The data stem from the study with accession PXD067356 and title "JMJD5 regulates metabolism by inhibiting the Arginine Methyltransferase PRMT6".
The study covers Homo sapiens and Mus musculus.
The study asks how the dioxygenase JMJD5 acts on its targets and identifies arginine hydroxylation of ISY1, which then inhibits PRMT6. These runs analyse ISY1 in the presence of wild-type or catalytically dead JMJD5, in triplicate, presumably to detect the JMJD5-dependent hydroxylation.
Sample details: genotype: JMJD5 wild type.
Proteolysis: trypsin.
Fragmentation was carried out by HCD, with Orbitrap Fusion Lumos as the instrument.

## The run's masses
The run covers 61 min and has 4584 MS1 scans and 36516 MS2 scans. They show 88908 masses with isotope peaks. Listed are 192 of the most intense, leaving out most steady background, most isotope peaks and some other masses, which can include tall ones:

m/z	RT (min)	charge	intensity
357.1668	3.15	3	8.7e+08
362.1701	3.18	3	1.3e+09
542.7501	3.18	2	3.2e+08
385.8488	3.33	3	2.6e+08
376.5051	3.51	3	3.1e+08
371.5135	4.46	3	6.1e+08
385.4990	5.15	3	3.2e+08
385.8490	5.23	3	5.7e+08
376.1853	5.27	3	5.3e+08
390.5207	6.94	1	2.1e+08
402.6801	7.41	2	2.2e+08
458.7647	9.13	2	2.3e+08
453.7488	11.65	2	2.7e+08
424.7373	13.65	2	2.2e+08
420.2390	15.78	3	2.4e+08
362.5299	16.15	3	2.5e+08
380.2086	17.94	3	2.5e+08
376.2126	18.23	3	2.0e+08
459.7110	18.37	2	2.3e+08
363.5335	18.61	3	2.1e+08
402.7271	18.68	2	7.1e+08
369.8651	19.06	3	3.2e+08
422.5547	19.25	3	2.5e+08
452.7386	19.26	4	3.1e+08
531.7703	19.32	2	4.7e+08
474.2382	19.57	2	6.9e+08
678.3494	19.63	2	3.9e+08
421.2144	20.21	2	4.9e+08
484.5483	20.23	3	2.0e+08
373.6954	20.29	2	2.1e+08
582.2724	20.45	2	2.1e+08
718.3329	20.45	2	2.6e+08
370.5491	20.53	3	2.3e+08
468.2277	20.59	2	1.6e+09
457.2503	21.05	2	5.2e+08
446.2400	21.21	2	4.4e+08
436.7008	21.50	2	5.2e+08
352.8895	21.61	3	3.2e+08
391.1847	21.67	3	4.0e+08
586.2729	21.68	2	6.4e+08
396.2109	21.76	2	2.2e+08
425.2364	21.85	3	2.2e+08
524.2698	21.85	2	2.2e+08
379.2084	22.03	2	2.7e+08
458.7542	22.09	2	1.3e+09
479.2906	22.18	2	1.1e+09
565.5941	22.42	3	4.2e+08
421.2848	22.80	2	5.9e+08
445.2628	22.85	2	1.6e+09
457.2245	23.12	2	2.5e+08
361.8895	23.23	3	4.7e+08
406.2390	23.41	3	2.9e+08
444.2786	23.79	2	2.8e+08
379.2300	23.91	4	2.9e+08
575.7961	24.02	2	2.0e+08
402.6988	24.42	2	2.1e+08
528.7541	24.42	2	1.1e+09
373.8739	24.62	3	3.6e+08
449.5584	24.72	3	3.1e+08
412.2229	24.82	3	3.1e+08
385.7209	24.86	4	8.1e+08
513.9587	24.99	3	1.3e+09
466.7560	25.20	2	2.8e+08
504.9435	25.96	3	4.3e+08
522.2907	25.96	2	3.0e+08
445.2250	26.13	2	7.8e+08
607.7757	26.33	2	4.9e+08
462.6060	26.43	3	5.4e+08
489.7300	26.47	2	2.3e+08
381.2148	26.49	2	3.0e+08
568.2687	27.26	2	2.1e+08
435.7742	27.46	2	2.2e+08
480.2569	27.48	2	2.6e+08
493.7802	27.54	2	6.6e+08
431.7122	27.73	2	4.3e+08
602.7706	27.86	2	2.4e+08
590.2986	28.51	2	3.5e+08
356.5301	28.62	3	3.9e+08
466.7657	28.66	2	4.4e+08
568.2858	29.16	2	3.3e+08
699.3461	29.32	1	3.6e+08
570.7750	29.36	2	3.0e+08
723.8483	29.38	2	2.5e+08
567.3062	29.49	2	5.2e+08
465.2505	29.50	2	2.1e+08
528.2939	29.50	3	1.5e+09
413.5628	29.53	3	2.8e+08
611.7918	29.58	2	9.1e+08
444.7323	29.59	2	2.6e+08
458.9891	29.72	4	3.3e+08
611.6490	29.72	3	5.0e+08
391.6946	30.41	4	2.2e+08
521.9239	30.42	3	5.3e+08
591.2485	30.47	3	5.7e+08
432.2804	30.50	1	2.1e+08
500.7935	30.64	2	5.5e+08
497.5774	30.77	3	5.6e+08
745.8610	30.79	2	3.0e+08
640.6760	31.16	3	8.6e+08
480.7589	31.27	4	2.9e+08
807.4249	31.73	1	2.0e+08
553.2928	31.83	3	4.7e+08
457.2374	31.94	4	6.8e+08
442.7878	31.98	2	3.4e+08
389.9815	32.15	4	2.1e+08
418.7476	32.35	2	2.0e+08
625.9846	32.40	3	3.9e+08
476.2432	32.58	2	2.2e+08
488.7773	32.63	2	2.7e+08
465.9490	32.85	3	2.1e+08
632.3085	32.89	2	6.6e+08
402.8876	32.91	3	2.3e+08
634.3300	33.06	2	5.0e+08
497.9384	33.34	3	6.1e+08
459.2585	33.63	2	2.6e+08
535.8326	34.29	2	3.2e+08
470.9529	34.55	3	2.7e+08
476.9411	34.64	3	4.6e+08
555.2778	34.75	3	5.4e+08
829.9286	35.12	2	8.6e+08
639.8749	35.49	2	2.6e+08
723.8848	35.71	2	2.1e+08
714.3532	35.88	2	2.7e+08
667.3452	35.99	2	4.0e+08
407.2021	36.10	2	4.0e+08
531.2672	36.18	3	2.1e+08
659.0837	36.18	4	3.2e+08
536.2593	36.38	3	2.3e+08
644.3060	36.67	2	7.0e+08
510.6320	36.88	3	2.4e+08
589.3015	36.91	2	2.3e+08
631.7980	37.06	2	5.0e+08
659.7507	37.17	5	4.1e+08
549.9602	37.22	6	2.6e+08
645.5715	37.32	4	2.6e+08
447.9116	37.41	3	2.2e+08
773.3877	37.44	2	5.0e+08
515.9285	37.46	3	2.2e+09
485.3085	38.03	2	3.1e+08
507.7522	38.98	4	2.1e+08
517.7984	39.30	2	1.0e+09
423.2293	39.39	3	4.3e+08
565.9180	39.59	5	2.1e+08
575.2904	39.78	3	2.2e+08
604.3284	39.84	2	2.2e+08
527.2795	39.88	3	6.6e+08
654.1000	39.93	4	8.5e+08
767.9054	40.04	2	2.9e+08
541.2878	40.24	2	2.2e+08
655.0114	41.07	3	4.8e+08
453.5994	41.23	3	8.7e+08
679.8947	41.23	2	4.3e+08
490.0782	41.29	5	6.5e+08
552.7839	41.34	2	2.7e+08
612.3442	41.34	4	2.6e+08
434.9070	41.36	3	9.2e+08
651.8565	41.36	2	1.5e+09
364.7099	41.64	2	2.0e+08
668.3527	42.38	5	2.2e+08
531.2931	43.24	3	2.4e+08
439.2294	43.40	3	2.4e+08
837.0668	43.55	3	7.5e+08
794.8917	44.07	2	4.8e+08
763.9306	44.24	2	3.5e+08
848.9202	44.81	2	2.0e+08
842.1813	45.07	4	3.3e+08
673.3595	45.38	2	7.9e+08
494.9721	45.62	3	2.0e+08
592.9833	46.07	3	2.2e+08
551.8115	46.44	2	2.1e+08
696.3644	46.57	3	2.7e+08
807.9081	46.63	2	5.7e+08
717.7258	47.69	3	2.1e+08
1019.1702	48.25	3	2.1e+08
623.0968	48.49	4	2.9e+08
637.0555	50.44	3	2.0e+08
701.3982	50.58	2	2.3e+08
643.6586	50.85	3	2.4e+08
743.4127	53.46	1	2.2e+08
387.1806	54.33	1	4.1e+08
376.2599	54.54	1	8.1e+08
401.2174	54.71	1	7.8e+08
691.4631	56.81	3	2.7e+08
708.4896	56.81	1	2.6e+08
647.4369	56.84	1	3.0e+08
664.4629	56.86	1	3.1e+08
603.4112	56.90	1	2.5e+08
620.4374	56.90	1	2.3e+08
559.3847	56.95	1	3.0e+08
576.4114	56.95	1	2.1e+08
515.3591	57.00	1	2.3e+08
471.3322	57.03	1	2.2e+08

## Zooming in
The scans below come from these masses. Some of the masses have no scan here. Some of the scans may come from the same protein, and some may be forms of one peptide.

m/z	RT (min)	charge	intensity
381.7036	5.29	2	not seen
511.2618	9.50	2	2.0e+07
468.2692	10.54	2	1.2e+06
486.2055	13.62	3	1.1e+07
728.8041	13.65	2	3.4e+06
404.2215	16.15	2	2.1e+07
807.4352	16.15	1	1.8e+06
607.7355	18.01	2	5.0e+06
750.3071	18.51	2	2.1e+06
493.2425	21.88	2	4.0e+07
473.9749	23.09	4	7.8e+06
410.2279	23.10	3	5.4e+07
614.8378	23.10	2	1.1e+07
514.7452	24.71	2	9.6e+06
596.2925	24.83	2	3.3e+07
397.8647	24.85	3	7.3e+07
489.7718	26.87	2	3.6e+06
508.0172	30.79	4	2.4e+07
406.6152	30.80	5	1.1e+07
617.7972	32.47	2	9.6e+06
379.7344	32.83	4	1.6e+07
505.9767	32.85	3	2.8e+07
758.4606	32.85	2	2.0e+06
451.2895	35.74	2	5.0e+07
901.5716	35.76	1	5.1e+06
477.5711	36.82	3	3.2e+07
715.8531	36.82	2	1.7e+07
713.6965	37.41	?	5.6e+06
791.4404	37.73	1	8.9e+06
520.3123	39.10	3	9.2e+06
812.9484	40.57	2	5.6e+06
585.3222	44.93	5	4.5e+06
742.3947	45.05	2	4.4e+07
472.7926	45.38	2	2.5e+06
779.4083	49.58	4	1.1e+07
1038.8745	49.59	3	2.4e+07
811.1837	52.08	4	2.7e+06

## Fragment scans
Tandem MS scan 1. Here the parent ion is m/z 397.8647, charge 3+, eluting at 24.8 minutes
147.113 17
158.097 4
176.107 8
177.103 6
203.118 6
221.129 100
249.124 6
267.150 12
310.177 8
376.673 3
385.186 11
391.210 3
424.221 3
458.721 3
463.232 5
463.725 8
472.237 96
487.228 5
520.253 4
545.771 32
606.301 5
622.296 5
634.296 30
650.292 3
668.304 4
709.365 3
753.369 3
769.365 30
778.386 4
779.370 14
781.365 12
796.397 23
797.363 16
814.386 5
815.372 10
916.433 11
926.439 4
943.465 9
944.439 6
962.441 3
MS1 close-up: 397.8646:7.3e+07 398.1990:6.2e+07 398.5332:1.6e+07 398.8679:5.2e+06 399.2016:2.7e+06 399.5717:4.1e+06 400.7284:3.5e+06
Marked peaks: 147.113 (y1), 310.177 (y2), 424.221 (y3), 709.365 (y5), 796.397 (y6), 943.465 (y7), 472.237 (y7^2), 545.771 (y8^2), 249.124 (b2), 778.386 (y6-H2O), 779.370 (y6-NH3), 926.439 (y7-NH3), 463.232 (y7-H2O^2), 463.725 (y7-NH3^2), 622.296 (b5-NH3), 221.129 (a2), 391.210 (internal-FSR), 487.228 (internal-SREN), 520.253 (internal-FSRE)
Best match: TFFSRENYK
Assignment confidence: confident, 99%
From: Little elongation complex subunit 2 (ICE2, Q659A1)

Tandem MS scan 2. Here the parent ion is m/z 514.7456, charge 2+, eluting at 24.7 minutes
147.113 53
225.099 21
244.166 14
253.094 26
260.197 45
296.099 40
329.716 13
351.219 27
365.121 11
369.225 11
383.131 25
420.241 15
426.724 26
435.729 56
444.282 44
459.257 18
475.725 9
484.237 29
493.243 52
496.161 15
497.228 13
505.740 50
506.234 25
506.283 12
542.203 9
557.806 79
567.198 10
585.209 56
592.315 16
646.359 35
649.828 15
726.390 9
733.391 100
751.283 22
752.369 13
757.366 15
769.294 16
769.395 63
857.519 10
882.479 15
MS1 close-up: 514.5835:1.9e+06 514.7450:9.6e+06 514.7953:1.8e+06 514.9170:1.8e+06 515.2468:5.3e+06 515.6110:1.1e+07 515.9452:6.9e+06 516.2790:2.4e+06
Marked peaks: 147.113 (y1), 260.197 (y2), 444.282 (y4), 646.359 (y6), 733.391 (y7), 435.729 (y8^2), 296.099 (b2), 383.131 (b3), 585.209 (b5), 769.294 (b7), 426.724 (y8-H2O^2), 365.121 (b3-H2O), 496.161 (b4-H2O), 567.198 (b5-H2O), 751.283 (b7-H2O), 505.740 (precursor-H2O^2), 506.234 (precursor-NH3^2), 225.099 (internal-HS)
Best match: [Carbamyl]-DHSMAPSLK
Assignment confidence: probable, 85%
From: Little elongation complex subunit 2 (ICE2, Q659A1)

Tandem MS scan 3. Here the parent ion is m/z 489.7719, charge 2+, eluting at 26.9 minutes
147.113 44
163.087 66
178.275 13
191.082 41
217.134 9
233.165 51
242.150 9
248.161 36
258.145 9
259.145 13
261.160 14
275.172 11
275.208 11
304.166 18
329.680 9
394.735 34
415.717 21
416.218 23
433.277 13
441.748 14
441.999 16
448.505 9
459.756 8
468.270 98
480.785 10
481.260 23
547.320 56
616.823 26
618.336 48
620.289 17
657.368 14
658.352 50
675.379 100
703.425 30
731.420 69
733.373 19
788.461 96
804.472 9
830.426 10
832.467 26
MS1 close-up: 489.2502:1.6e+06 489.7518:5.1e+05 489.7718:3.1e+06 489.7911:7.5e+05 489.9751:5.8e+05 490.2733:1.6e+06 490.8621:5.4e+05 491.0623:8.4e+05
Marked peaks: 147.113 (y1), 275.208 (y2), 433.277 (y4), 547.320 (y5), 675.379 (y6), 788.461 (y7), 394.735 (y7^2), 191.082 (b1), 304.166 (b2), 657.368 (y6-H2O), 658.352 (y6-NH3), 329.680 (y6-NH3^2), 163.087 (a1), 481.260 (precursor-NH3^2), 242.150 (internal-LQ)
Best match: [Carbamyl]-FLQNSAKK
Assignment confidence: probable, 90%
From: Little elongation complex subunit 2 (ICE2, Q659A1)

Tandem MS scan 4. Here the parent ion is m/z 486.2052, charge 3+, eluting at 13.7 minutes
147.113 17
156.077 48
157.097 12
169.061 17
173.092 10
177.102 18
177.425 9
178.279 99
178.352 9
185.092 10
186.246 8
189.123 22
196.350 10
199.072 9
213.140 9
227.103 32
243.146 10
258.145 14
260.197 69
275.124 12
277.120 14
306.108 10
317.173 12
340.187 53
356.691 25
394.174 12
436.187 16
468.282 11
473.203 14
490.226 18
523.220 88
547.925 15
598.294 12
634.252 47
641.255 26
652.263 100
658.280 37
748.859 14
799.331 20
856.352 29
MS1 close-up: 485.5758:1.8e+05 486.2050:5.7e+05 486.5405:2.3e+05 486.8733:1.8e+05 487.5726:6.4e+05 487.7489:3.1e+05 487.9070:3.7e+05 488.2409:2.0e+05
Marked peaks: 147.113 (y1), 436.187 (y3), 523.220 (y4), 652.263 (y5), 799.331 (y6), 856.352 (y7), 243.146 (b2), 473.203 (b4), 658.280 (b6), 258.145 (y2-H2O), 634.252 (y5-H2O), 641.255 (b6-NH3), 394.174 (b7-H2O^2), 277.120 (internal-FE)
Best match: NKDDQGFESC[Carbamidomethyl]EK
Assignment confidence: confident, 99%
From: Little elongation complex subunit 2 (ICE2, Q659A1)

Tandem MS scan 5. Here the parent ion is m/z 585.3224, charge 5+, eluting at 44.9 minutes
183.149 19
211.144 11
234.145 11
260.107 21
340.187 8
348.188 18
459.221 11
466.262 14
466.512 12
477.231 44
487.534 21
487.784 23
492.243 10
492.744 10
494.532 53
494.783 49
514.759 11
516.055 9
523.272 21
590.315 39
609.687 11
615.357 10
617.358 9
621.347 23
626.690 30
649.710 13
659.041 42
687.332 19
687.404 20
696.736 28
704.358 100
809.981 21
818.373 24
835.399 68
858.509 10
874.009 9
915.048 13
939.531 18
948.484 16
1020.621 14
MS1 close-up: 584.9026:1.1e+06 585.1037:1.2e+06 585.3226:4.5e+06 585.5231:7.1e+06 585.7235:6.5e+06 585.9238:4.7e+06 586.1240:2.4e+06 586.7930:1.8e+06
Marked peaks: 234.145 (y2), 348.188 (y3), 477.231 (y4), 590.315 (y5), 704.358 (y6), 835.399 (y7), 948.484 (y8), 523.272 (y9^2), 260.107 (b2), 939.531 (b16^2), 626.690 (b16^3), 659.041 (b17^3), 696.736 (b18^3), 459.221 (y4-H2O), 687.332 (y6-NH3), 818.373 (y7-NH3), 514.759 (y9-NH3^2), 183.149 (internal-PI-CO), 211.144 (internal-PI), 340.187 (internal-PEL)
Best match: MQDELLKPISRKVPELPLMNLENSK
Assignment confidence: probable, 90%
From: Little elongation complex subunit 2 (ICE2, Q659A1)

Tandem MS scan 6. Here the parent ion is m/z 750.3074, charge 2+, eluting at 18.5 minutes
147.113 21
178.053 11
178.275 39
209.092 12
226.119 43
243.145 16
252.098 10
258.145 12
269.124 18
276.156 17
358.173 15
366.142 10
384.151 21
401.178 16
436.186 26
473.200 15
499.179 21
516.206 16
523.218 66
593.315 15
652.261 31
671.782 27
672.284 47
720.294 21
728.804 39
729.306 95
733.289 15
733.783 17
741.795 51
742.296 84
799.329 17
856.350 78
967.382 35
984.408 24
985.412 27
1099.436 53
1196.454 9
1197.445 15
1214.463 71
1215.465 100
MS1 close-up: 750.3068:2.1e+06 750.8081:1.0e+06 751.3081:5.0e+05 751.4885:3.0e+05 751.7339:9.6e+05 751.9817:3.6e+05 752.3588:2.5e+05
Compared with scan 4, this peptide measures about 43.01 Da heavier. Shared peaks include that scan's y1, y3, y4, y5, y6 and y7. Moved by the same mass: that scan's b4 to 516.206.
Marked peaks: 147.113 (y1), 276.156 (y2), 436.186 (y3), 523.218 (y4), 652.261 (y5), 799.329 (y6), 856.350 (y7), 984.408 (y8), 1099.436 (y9), 1214.463 (y10), 671.782 (y11^2), 401.178 (b3), 516.206 (b4), 258.145 (y2-H2O), 967.382 (y8-NH3), 1196.454 (y10-H2O), 1197.445 (y10-NH3), 269.124 (b2-NH3), 384.151 (b3-NH3), 499.179 (b4-NH3), 741.795 (precursor-NH3^2), 742.296 (precursor-NH3^2+i), 985.412 (y8+i), 1215.465 (y10+i)
Best match: [Carbamyl]-NKDDQGFESC[Carbamidomethyl]EK
Assignment confidence: probable, 90%
From: Little elongation complex subunit 2 (ICE2, Q659A1)

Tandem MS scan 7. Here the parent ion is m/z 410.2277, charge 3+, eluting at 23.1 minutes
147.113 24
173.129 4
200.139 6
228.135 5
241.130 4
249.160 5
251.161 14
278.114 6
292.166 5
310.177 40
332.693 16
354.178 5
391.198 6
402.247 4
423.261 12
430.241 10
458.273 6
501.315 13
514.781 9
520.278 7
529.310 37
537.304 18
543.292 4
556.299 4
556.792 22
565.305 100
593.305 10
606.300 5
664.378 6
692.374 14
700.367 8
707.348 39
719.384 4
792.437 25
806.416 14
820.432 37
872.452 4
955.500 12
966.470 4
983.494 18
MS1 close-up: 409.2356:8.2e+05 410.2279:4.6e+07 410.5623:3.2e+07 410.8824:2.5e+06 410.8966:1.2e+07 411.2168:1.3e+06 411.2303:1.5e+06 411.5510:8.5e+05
Marked peaks: 147.113 (y1), 310.177 (y2), 423.261 (y3), 537.304 (y4), 700.367 (y5), 872.452 (y7), 514.781 (y8^2), 565.305 (y9^2), 458.273 (b4), 529.310 (b5), 692.374 (b6), 806.416 (b7), 292.166 (y2-H2O), 520.278 (y4-NH3), 556.299 (y9-H2O^2), 556.792 (y9-NH3^2), 173.129 (a2), 501.315 (a5), 664.378 (a6), 200.139 (internal-NL-CO), 228.135 (internal-NL), 278.114 (internal-YN), 391.198 (internal-YNL), 430.241 (internal-TRTA)
Best match: VTRTAYNLYK
Assignment confidence: confident, 99%
From: Little elongation complex subunit 2 (ICE2, Q659A1)

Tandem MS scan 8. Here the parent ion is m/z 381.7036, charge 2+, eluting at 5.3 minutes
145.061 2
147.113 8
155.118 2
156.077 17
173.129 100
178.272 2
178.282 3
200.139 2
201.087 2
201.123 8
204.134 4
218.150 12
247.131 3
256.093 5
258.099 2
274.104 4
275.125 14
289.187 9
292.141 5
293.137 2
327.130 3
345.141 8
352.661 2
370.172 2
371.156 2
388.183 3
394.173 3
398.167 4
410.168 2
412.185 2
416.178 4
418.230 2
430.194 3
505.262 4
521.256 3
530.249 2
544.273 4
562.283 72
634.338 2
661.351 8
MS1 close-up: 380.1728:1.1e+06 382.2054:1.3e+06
Marked peaks: 147.113 (y1), 218.150 (y2), 289.187 (y3), 418.230 (y4), 505.262 (y5), 562.283 (y6), 661.351 (y7), 201.123 (b2), 200.139 (y2-H2O), 544.273 (y6-H2O), 173.129 (a2), 145.061 (internal-GS), 201.087 (internal-EA), 256.093 (internal-GSE-H2O), 274.104 (internal-GSE), 345.141 (internal-GSEA)
Best match: TVGSEAAK
Assignment confidence: confident, 99%
From: Little elongation complex subunit 2 (ICE2, Q659A1)

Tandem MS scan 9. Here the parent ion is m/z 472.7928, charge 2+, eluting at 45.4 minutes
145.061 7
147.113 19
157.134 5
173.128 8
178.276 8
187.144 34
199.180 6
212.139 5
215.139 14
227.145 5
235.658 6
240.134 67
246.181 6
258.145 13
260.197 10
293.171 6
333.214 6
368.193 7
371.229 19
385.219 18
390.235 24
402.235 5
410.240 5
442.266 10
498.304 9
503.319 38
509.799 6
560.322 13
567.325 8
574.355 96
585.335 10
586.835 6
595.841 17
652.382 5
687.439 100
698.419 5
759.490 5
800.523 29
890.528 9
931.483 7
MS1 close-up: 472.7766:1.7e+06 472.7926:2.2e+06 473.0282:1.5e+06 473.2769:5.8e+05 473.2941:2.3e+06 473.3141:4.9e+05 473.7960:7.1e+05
Marked peaks: 147.113 (y1), 246.181 (y2), 333.214 (y3), 390.235 (y4), 503.319 (y5), 574.355 (y6), 687.439 (y7), 800.523 (y8), 145.061 (b1), 258.145 (b2), 371.229 (b3), 442.266 (b4), 240.134 (b2-H2O)
Best match: [Carbamyl]-TLLALGSVK
Assignment confidence: probable, 90%
From: Little elongation complex subunit 2 (ICE2, Q659A1)

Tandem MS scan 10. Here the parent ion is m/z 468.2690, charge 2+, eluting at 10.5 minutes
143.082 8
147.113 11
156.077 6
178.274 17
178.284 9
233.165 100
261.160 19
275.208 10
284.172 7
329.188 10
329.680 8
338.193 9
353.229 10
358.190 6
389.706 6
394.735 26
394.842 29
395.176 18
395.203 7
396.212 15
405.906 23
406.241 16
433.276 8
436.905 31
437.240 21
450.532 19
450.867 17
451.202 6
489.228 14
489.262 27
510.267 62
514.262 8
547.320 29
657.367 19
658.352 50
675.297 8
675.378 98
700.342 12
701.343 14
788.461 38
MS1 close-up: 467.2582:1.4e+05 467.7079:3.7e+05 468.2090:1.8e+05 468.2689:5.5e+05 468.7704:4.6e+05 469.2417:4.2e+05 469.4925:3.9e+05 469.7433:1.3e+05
Compared with scan 3, this peptide measures about 43.01 Da lighter. The peaks in common include scan 3's y1, y2, y4, y5, y6, y7 and y7^2. Moved by the same mass: that scan's b2 to 261.160.
Marked peaks: 147.113 (y1), 275.208 (y2), 433.276 (y4), 547.320 (y5), 675.378 (y6), 338.193 (y6^2), 788.461 (y7), 394.735 (y7^2), 261.160 (b2), 657.367 (y6-H2O), 658.352 (y6-NH3), 329.188 (y6-H2O^2), 329.680 (y6-NH3^2), 233.165 (a2)
Best match: FLQNSAKK
Assignment confidence: confident, 99%
From: Little elongation complex subunit 2 (ICE2, Q659A1)

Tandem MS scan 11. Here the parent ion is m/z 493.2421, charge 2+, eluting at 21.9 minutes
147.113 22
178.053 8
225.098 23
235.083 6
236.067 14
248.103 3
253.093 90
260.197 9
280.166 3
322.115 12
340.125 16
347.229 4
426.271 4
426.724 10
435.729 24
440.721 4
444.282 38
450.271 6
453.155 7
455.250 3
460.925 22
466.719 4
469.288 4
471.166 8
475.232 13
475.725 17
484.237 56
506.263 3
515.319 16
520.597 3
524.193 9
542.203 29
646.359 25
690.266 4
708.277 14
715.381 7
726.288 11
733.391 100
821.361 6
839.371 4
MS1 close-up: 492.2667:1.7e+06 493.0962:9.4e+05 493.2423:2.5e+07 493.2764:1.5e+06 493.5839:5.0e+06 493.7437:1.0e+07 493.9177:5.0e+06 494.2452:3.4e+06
Against scan 2, this peptide measures about 43.01 Da lighter. Shared peaks include scan 2's y1, y2, y4, y6, y7 and y8^2. Shifted by that mass: scan 2's b2 to 253.093, b3 to 340.125, b5 to 542.203, b7 to 726.288.
Marked peaks: 147.113 (y1), 260.197 (y2), 347.229 (y3), 444.282 (y4), 515.319 (y5), 646.359 (y6), 733.391 (y7), 435.729 (y8^2), 253.093 (b2), 340.125 (b3), 471.166 (b4), 542.203 (b5), 726.288 (b7), 839.371 (b8), 426.271 (y4-H2O), 715.381 (y7-H2O), 426.724 (y8-H2O^2), 235.083 (b2-H2O), 322.115 (b3-H2O), 453.155 (b4-H2O), 524.193 (b5-H2O), 708.277 (b7-H2O), 821.361 (b8-H2O), 225.098 (a2), 484.237 (precursor-H2O^2)
Best match: DHSMAPSLK
Assignment confidence: confident, 99%
From: Little elongation complex subunit 2 (ICE2, Q659A1)

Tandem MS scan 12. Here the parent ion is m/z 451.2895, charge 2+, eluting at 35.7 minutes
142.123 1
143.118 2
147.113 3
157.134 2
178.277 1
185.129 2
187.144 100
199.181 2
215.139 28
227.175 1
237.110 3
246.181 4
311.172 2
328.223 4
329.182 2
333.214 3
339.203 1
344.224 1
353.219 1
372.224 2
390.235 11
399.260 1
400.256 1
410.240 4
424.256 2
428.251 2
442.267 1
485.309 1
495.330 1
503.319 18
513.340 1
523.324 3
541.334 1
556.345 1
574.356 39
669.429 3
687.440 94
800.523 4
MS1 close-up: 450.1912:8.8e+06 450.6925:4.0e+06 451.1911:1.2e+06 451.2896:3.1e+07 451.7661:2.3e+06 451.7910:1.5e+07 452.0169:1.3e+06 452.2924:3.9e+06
Relative to scan 9, the neutral mass is about 43.01 Da lighter. Recurring here: scan 9's y1, y2, y3, y4, y5, y6, y7 and y8. Moved by the same mass: that scan's b2 to 215.139, b3 to 328.223, b4 to 399.260.
Marked peaks: 147.113 (y1), 246.181 (y2), 333.214 (y3), 390.235 (y4), 503.319 (y5), 574.356 (y6), 687.440 (y7), 344.224 (y7^2), 800.523 (y8), 215.139 (b2), 328.223 (b3), 399.260 (b4), 372.224 (y4-H2O), 485.309 (y5-H2O), 556.345 (y6-H2O), 669.429 (y7-H2O), 187.144 (a2), 157.134 (internal-LA-CO), 185.129 (internal-LA), 199.181 (internal-LL-CO), 227.175 (internal-LL), 329.182 (internal-ALGS)
Best match: TLLALGSVK
Assignment confidence: confident, 99%
From: Little elongation complex subunit 2 (ICE2, Q659A1)

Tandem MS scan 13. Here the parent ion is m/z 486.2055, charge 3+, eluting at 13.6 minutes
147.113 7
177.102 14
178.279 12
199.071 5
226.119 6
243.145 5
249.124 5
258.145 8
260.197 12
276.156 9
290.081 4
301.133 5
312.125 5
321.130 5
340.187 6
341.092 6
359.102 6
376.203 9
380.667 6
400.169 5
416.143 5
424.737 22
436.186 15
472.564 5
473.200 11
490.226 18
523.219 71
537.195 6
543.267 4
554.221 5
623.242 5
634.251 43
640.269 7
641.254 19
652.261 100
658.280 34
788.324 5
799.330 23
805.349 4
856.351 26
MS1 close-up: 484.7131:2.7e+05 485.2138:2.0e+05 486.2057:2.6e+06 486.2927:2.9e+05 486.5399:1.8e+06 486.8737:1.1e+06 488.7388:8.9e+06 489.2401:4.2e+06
Same precursor as scan 4 and at about the same time. The peaks in common include that scan's b4, b6, y1, y3, y4, y5, y6 and y7.
Marked peaks: 147.113 (y1), 276.156 (y2), 436.186 (y3), 523.219 (y4), 652.261 (y5), 799.330 (y6), 400.169 (y6^2), 856.351 (y7), 243.145 (b2), 473.200 (b4), 301.133 (b5^2), 658.280 (b6), 805.349 (b7), 258.145 (y2-H2O), 634.251 (y5-H2O), 226.119 (b2-NH3), 640.269 (b6-H2O), 641.254 (b6-NH3), 321.130 (b6-NH3^2), 788.324 (b7-NH3), 290.081 (internal-C[Carbamidomethyl]E), 416.143 (internal-DDQG)
Best match: NKDDQGFESC[Carbamidomethyl]EK
Assignment confidence: confident, 99%
From: Little elongation complex subunit 2 (ICE2, Q659A1)

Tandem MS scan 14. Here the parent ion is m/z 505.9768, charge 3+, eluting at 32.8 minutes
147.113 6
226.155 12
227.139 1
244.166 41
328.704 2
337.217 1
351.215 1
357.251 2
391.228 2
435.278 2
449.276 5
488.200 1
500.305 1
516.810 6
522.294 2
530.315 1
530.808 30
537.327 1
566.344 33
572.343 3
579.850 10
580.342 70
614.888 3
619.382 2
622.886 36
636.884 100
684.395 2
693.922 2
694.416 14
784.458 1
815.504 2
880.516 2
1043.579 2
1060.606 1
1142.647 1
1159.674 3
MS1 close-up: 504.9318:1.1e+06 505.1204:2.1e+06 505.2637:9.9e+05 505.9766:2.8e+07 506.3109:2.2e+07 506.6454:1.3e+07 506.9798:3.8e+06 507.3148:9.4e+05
Marked peaks: 147.113 (y1), 244.166 (y2), 357.251 (y3), 619.382 (y5), 815.504 (y7), 351.215 (b5^2), 449.276 (b7^2), 1060.606 (b8), 530.808 (b8^2), 1159.674 (b9), 580.342 (b9^2), 636.884 (b10^2), 226.155 (y2-H2O), 227.139 (y2-NH3), 537.327 (b4-NH3), 684.395 (b5-NH3), 391.228 (b6-NH3^2), 880.516 (b7-NH3), 1043.579 (b8-NH3), 522.294 (b8-NH3^2), 1142.647 (b9-NH3), 500.305 (precursor-NH3^3), 572.343 (internal-PVYVL)
Best match: IRRQFPVYVLPK
Assignment confidence: confident, 99%
From: Little elongation complex subunit 2 (ICE2, Q659A1)

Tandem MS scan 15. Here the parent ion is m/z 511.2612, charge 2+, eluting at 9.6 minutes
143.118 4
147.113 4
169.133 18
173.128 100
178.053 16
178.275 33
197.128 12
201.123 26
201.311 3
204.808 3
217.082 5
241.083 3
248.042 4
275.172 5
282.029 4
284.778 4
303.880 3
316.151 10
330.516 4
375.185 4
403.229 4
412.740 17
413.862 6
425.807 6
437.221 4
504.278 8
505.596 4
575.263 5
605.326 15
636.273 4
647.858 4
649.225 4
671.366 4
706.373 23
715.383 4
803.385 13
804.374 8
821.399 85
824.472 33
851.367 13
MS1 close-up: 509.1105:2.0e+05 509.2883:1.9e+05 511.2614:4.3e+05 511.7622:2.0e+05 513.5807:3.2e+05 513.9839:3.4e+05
Marked peaks: 147.113 (y1), 275.172 (y2), 403.229 (y3), 504.278 (y4), 605.326 (y5), 706.373 (y6), 821.399 (y7), 201.123 (b2), 316.151 (b3), 803.385 (y7-H2O), 804.374 (y7-NH3), 173.128 (a2), 217.082 (internal-DT)
Best match: SLDTTTQQK
Assignment confidence: confident, 99%
From: Little elongation complex subunit 2 (ICE2, Q659A1)

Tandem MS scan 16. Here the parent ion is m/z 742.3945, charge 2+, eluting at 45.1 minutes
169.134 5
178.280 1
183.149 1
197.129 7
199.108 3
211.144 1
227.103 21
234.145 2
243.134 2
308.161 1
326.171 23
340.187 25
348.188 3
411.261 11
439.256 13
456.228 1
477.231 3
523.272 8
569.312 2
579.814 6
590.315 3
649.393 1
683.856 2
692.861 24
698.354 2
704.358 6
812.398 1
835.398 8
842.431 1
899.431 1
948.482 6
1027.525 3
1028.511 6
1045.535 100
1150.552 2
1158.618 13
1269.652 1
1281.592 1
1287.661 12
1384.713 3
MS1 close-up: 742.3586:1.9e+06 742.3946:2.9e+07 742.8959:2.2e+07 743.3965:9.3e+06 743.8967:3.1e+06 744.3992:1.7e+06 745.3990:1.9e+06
Compared with scan 5, the neutral mass is about 1438.80 Da lighter. The peaks in common include that scan's y2, y3, y4, y5, y6, y7, y8 and y9^2.
Marked peaks: 234.145 (y2), 348.188 (y3), 477.231 (y4), 590.315 (y5), 704.358 (y6), 835.398 (y7), 948.482 (y8), 1045.535 (y9), 523.272 (y9^2), 1158.618 (y10), 579.814 (y10^2), 1287.661 (y11), 1384.713 (y12), 692.861 (y12^2), 197.129 (b2), 326.171 (b3), 439.256 (b4), 649.393 (b6), 1027.525 (y9-H2O), 1028.511 (y9-NH3), 1269.652 (y11-H2O), 683.856 (y12-H2O^2), 308.161 (b3-H2O), 169.134 (a2), 411.261 (a4), 183.149 (internal-LP-CO), 199.108 (internal-PE-CO), 211.144 (internal-LP), 227.103 (internal-PE), 243.134 (internal-EL), 340.187 (internal-PEL), 456.228 (internal-PLMN), 569.312 (internal-PLMNL), 698.354 (internal-PLMNLE)
Best match: VPELPLMNLENSK
Assignment confidence: confident, 99%
From: Little elongation complex subunit 2 (ICE2, Q659A1)

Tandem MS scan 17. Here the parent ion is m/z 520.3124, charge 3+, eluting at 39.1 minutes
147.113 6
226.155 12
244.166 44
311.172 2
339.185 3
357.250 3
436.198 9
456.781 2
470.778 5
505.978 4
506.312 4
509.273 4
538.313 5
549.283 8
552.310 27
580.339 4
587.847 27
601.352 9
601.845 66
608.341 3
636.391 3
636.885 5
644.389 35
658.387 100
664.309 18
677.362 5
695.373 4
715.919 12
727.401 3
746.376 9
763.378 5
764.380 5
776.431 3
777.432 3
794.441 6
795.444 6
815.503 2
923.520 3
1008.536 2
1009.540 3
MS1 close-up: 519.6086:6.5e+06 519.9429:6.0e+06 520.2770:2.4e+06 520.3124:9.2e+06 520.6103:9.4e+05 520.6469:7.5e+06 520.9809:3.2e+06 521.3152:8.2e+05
Marked peaks: 147.113 (y1), 244.166 (y2), 357.250 (y3), 815.503 (y7), 470.778 (b7^2), 552.310 (b8^2), 601.845 (b9^2), 658.387 (b10^2), 226.155 (y2-H2O), 727.401 (b5-NH3), 923.520 (b7-NH3)
Best match: [Carbamyl]-IRRQFPVYVLPK
Assignment confidence: possible, 40%
From: Little elongation complex subunit 2 (ICE2, Q659A1), if the peptide is right

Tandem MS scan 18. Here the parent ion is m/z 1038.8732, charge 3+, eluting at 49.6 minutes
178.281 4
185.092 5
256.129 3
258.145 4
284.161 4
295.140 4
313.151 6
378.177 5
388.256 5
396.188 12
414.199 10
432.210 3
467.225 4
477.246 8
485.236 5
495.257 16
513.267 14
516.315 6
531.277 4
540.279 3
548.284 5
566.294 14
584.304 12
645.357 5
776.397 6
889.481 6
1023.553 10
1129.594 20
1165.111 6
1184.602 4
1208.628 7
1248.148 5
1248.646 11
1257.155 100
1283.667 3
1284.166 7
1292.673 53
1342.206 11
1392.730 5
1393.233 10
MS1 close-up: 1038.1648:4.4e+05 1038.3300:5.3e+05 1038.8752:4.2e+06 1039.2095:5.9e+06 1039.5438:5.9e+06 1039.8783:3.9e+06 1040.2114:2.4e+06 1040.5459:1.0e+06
Marked peaks: 388.256 (y3), 516.315 (y4), 645.357 (y5), 776.397 (y6), 889.481 (y7), 1023.553 (y18^2), 1129.594 (y20^2), 1165.111 (y21^2), 1208.628 (y22^2), 1257.155 (y23^2), 1292.673 (y24^2), 1342.206 (y25^2), 1392.730 (y26^2), 432.210 (b5), 531.277 (b6), 258.145 (y2-NH3), 1248.148 (y23-H2O^2), 1248.646 (y23-NH3^2), 1283.667 (y24-H2O^2), 1284.166 (y24-NH3^2), 313.151 (b4-H2O), 414.199 (b5-H2O), 513.267 (b6-H2O), 584.304 (b7-H2O), 185.092 (internal-PS), 256.129 (internal-APS), 1393.233 (y26^2+i)
Best match: AGTTTVAPSAPDISANSRSLSQILMEQLQK
Assignment confidence: probable, 90%
From: Little elongation complex subunit 2 (ICE2, Q659A1)

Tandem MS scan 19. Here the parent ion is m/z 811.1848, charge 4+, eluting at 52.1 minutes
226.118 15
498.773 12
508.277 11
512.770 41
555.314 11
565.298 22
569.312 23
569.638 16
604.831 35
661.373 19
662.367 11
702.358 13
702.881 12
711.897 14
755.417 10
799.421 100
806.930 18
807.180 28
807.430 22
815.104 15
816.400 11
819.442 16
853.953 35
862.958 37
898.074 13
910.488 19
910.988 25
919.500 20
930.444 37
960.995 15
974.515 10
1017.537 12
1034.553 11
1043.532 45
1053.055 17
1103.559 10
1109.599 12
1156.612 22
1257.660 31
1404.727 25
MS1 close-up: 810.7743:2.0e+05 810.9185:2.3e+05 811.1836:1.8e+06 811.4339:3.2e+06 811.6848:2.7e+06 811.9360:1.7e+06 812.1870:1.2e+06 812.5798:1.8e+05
Marked peaks: 508.277 (y4), 565.298 (y5), 702.358 (y6), 816.400 (y7), 930.444 (y8), 1043.532 (y9), 1156.612 (y10), 1257.660 (y11), 1404.727 (y12), 960.995 (y17^2), 1017.537 (y18^2), 1053.055 (y19^2), 1109.599 (y20^2), 815.104 (y22^3), 662.367 (b5), 799.421 (b6), 512.770 (b8^2), 569.312 (b9^2), 604.831 (b10^2), 661.373 (b11^2), 711.897 (b12^2), 755.417 (b13^2), 819.442 (b14^2), 862.958 (b15^2), 919.500 (b16^2), 853.953 (b15-H2O^2), 910.988 (b16-NH3^2), 1034.553 (b18-H2O^2), 806.930 (precursor-NH3^4), 226.118 (internal-PQ), 807.180 (precursor-NH3^4+i), 807.430 (precursor-NH3^4+2i)
Best match: [Carbamyl]-LVSRYHPQIALTSQSLFTLLNNHGPTYK
Assignment confidence: likely, 80%
From: Little elongation complex subunit 2 (ICE2, Q659A1), if the peptide is right

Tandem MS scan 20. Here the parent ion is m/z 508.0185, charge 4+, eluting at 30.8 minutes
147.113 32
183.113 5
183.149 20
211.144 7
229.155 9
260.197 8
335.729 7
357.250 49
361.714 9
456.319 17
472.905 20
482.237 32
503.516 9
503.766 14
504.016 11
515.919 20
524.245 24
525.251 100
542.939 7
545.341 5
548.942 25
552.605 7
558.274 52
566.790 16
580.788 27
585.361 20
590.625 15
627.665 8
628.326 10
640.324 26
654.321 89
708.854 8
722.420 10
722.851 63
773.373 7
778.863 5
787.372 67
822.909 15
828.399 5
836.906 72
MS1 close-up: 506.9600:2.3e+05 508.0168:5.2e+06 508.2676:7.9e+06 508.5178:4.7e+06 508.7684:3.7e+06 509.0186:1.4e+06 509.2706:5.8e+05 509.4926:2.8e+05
Marked peaks: 147.113 (y1), 260.197 (y2), 357.250 (y3), 456.319 (y4), 585.361 (y5), 722.420 (y6), 361.714 (y6^2), 524.245 (b8^2), 580.788 (b9^2), 654.321 (b10^2), 722.851 (b11^2), 482.237 (b11^3), 787.372 (b12^2), 525.251 (b12^3), 836.906 (b13^2), 558.274 (b13^3), 590.625 (b14^3), 778.863 (b12-NH3^2), 828.399 (b13-NH3^2), 503.516 (precursor-H2O^4), 503.766 (precursor-NH3^4), 183.149 (internal-PL-CO), 211.144 (internal-PL), 504.016 (precursor-NH3^4+i)
Best match: MTMRERNQIFHEVPLK
Assignment confidence: confident, 99%
From: Little elongation complex subunit 2 (ICE2, Q659A1)

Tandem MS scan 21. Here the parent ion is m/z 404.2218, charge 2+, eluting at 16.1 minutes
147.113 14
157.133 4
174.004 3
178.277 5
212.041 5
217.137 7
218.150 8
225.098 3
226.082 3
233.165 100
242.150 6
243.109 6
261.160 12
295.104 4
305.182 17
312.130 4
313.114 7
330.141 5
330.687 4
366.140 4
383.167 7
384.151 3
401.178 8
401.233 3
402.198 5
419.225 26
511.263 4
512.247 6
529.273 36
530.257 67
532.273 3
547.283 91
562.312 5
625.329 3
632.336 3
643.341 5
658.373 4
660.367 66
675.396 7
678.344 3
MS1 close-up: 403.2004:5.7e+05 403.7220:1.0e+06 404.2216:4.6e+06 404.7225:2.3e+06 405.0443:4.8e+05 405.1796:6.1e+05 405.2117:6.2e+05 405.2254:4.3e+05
Compared with scan 10, this peptide measures about 128.09 Da lighter. Recurring here: scan 10's b2 and y1. Moved by the same mass, divided by the ion's charge: that scan's y4 to 305.182 (y3 here), y5 to 419.225 (y4 here), y6 to 547.283 (y5 here), y7 to 660.367 (y6 here), y7^2 to 330.687 (y6^2 here).
Marked peaks: 147.113 (y1), 218.150 (y2), 305.182 (y3), 419.225 (y4), 547.283 (y5), 660.367 (y6), 330.687 (y6^2), 261.160 (b2), 402.198 (y4-NH3), 529.273 (y5-H2O), 530.257 (y5-NH3), 643.341 (y6-NH3), 233.165 (a2), 242.150 (internal-LQ), 243.109 (internal-QN), 312.130 (internal-QNS-H2O), 330.141 (internal-QNS), 401.178 (internal-QNSA)
Best match: FLQNSAK
Assignment confidence: confident, 99%
From: Little elongation complex subunit 2 (ICE2, Q659A1)

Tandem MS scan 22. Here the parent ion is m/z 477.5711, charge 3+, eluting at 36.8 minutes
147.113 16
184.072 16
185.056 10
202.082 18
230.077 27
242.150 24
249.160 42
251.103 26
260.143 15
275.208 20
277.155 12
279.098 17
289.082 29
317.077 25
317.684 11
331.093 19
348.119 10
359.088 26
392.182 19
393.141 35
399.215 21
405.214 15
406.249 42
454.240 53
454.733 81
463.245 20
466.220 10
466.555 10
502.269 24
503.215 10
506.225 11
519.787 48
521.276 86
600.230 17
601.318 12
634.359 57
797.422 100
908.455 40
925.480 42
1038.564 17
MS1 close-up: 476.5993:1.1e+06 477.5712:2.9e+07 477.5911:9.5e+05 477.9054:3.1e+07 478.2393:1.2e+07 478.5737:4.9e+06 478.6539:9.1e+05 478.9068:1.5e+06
Marked peaks: 147.113 (y1), 275.208 (y2), 406.249 (y3), 521.276 (y4), 634.359 (y5), 317.684 (y5^2), 797.422 (y6), 399.215 (y6^2), 925.480 (y7), 463.245 (y7^2), 1038.564 (y8), 519.787 (y8^2), 601.318 (y9^2), 230.077 (b2), 393.141 (b3), 506.225 (b4), 908.455 (y7-NH3), 454.240 (y7-H2O^2), 454.733 (y7-NH3^2), 202.082 (a2), 242.150 (internal-LQ), 249.160 (internal-YL-CO), 251.103 (internal-DY-CO), 260.143 (internal-MK), 277.155 (internal-YL), 279.098 (internal-DY), 392.182 (internal-DYL), 405.214 (internal-YLQ)
Best match: NDYLQYLDMKK
Assignment confidence: confident, 99%
From: Little elongation complex subunit 2 (ICE2, Q659A1)

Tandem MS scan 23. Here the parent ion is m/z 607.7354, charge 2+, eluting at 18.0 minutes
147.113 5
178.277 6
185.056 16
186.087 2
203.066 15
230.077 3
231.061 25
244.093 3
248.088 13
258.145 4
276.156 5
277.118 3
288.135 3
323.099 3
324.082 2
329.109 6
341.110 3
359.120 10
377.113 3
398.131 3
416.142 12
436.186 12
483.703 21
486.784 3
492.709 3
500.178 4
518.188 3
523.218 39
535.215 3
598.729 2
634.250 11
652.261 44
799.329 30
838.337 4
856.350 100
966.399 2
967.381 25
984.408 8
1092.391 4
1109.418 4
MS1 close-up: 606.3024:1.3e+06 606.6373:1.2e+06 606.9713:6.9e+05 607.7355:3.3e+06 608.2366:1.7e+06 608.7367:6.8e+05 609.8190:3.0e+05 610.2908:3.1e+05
Compared with scan 4, the neutral mass is about 242.14 Da lighter. Shared peaks include scan 4's y1, y3, y4, y5, y6 and y7. Shifted by that mass: scan 4's b4 to 231.061 (b2 here), b6 to 416.142 (b4 here).
Marked peaks: 147.113 (y1), 276.156 (y2), 436.186 (y3), 523.218 (y4), 652.261 (y5), 799.329 (y6), 856.350 (y7), 984.408 (y8), 492.709 (y8^2), 231.061 (b2), 359.120 (b3), 416.142 (b4), 258.145 (y2-H2O), 634.250 (y5-H2O), 838.337 (y7-H2O), 966.399 (y8-H2O), 967.381 (y8-NH3), 483.703 (y8-H2O^2), 341.110 (b3-H2O), 398.131 (b4-H2O), 203.066 (a2), 598.729 (precursor-H2O^2), 186.087 (internal-QG), 244.093 (internal-DQ), 277.118 (internal-FE), 377.113 (internal-ESC[Carbamidomethyl])
Best match: DDQGFESC[Carbamidomethyl]EK
Assignment confidence: confident, 99%
From: Little elongation complex subunit 2 (ICE2, Q659A1)

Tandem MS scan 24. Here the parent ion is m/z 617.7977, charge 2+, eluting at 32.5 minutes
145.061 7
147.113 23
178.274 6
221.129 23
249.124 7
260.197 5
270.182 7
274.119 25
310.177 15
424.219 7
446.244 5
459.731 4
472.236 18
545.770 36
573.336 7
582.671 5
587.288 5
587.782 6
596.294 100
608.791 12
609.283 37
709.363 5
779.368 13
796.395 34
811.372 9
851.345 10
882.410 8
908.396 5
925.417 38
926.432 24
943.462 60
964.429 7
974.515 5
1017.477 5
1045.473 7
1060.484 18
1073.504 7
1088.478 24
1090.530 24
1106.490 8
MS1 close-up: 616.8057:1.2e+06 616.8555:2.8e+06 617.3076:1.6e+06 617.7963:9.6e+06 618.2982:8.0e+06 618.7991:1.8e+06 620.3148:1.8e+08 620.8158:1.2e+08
Against scan 1, the neutral mass is about 43.01 Da heavier. The peaks in common include that scan's y1, y2, y3, y5, y6, y7, y7^2 and y8^2.
Marked peaks: 147.113 (y1), 310.177 (y2), 424.219 (y3), 709.363 (y5), 796.395 (y6), 943.462 (y7), 472.236 (y7^2), 1090.530 (y8), 545.770 (y8^2), 145.061 (b1), 811.372 (b6), 925.417 (b7), 1088.478 (b8), 779.368 (y6-NH3), 926.432 (y7-NH3), 1073.504 (y8-NH3), 274.119 (b2-H2O), 908.396 (b7-NH3), 1060.484 (a8), 608.791 (precursor-H2O^2), 609.283 (precursor-NH3^2)
Best match: [Carbamyl]-TFFSRENYK
Assignment confidence: probable, 90%
From: Little elongation complex subunit 2 (ICE2, Q659A1)

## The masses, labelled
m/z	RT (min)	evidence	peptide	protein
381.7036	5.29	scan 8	TVGSEAAK	ICE2
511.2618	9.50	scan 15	SLDTTTQQK	ICE2
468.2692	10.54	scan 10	FLQNSAKK	ICE2
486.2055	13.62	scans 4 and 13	NKDDQGFESC[Carbamidomethyl]EK	ICE2
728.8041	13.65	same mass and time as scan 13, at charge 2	NKDDQGFESC[Carbamidomethyl]EK	ICE2
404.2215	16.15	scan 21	FLQNSAK	ICE2
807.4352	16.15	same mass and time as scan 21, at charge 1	FLQNSAK	ICE2
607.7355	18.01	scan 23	DDQGFESC[Carbamidomethyl]EK	ICE2
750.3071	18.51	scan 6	[Carbamyl]-NKDDQGFESC[Carbamidomethyl]EK	ICE2
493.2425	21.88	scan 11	DHSMAPSLK	ICE2
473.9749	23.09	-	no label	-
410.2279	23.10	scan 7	VTRTAYNLYK	ICE2
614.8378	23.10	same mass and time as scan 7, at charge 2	VTRTAYNLYK	ICE2
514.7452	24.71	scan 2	[Carbamyl]-DHSMAPSLK	ICE2
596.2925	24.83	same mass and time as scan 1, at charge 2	TFFSRENYK	ICE2
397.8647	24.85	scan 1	TFFSRENYK	ICE2
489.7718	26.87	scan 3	[Carbamyl]-FLQNSAKK	ICE2
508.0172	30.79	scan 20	MTMRERNQIFHEVPLK	ICE2
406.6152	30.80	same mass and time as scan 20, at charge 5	MTMRERNQIFHEVPLK	ICE2
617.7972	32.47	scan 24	[Carbamyl]-TFFSRENYK	ICE2
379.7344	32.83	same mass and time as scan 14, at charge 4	IRRQFPVYVLPK	ICE2
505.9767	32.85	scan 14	IRRQFPVYVLPK	ICE2
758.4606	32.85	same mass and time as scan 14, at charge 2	IRRQFPVYVLPK	ICE2
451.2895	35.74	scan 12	TLLALGSVK	ICE2
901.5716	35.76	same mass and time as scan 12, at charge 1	TLLALGSVK	ICE2
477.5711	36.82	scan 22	NDYLQYLDMKK	ICE2
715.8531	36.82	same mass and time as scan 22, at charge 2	NDYLQYLDMKK	ICE2
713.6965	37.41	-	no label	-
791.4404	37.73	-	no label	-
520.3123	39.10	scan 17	[Carbamyl]-IRRQFPVYVLPK (only a guess)	ICE2, if the peptide is right
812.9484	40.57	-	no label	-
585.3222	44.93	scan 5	MQDELLKPISRKVPELPLMNLENSK	ICE2
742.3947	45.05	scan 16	VPELPLMNLENSK	ICE2
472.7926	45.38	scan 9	[Carbamyl]-TLLALGSVK	ICE2
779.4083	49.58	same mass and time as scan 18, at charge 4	AGTTTVAPSAPDISANSRSLSQILMEQLQK	ICE2
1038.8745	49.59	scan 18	AGTTTVAPSAPDISANSRSLSQILMEQLQK	ICE2
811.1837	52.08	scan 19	[Carbamyl]-LVSRYHPQIALTSQSLFTLLNNHGPTYK (uncertain)	ICE2, if the peptide is right

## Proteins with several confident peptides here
- Scans 1, 2, 3, 4, 5, 6, 7, 8, 9, 10, 11, 12, 13, 14, 15, 16, 18, 20, 21, 22, 23 and 24: 16 peptides of Little elongation complex subunit 2 (ICE2, Q659A1). These scans cover residues 24-41, 130-140, 152-159, 218-226, 333-348, 437-466, 483-494, 555-562, 651-675, 763-774, 881-890 and 932-940 of its 982 residues. Scans 17 and 19 may belong here too.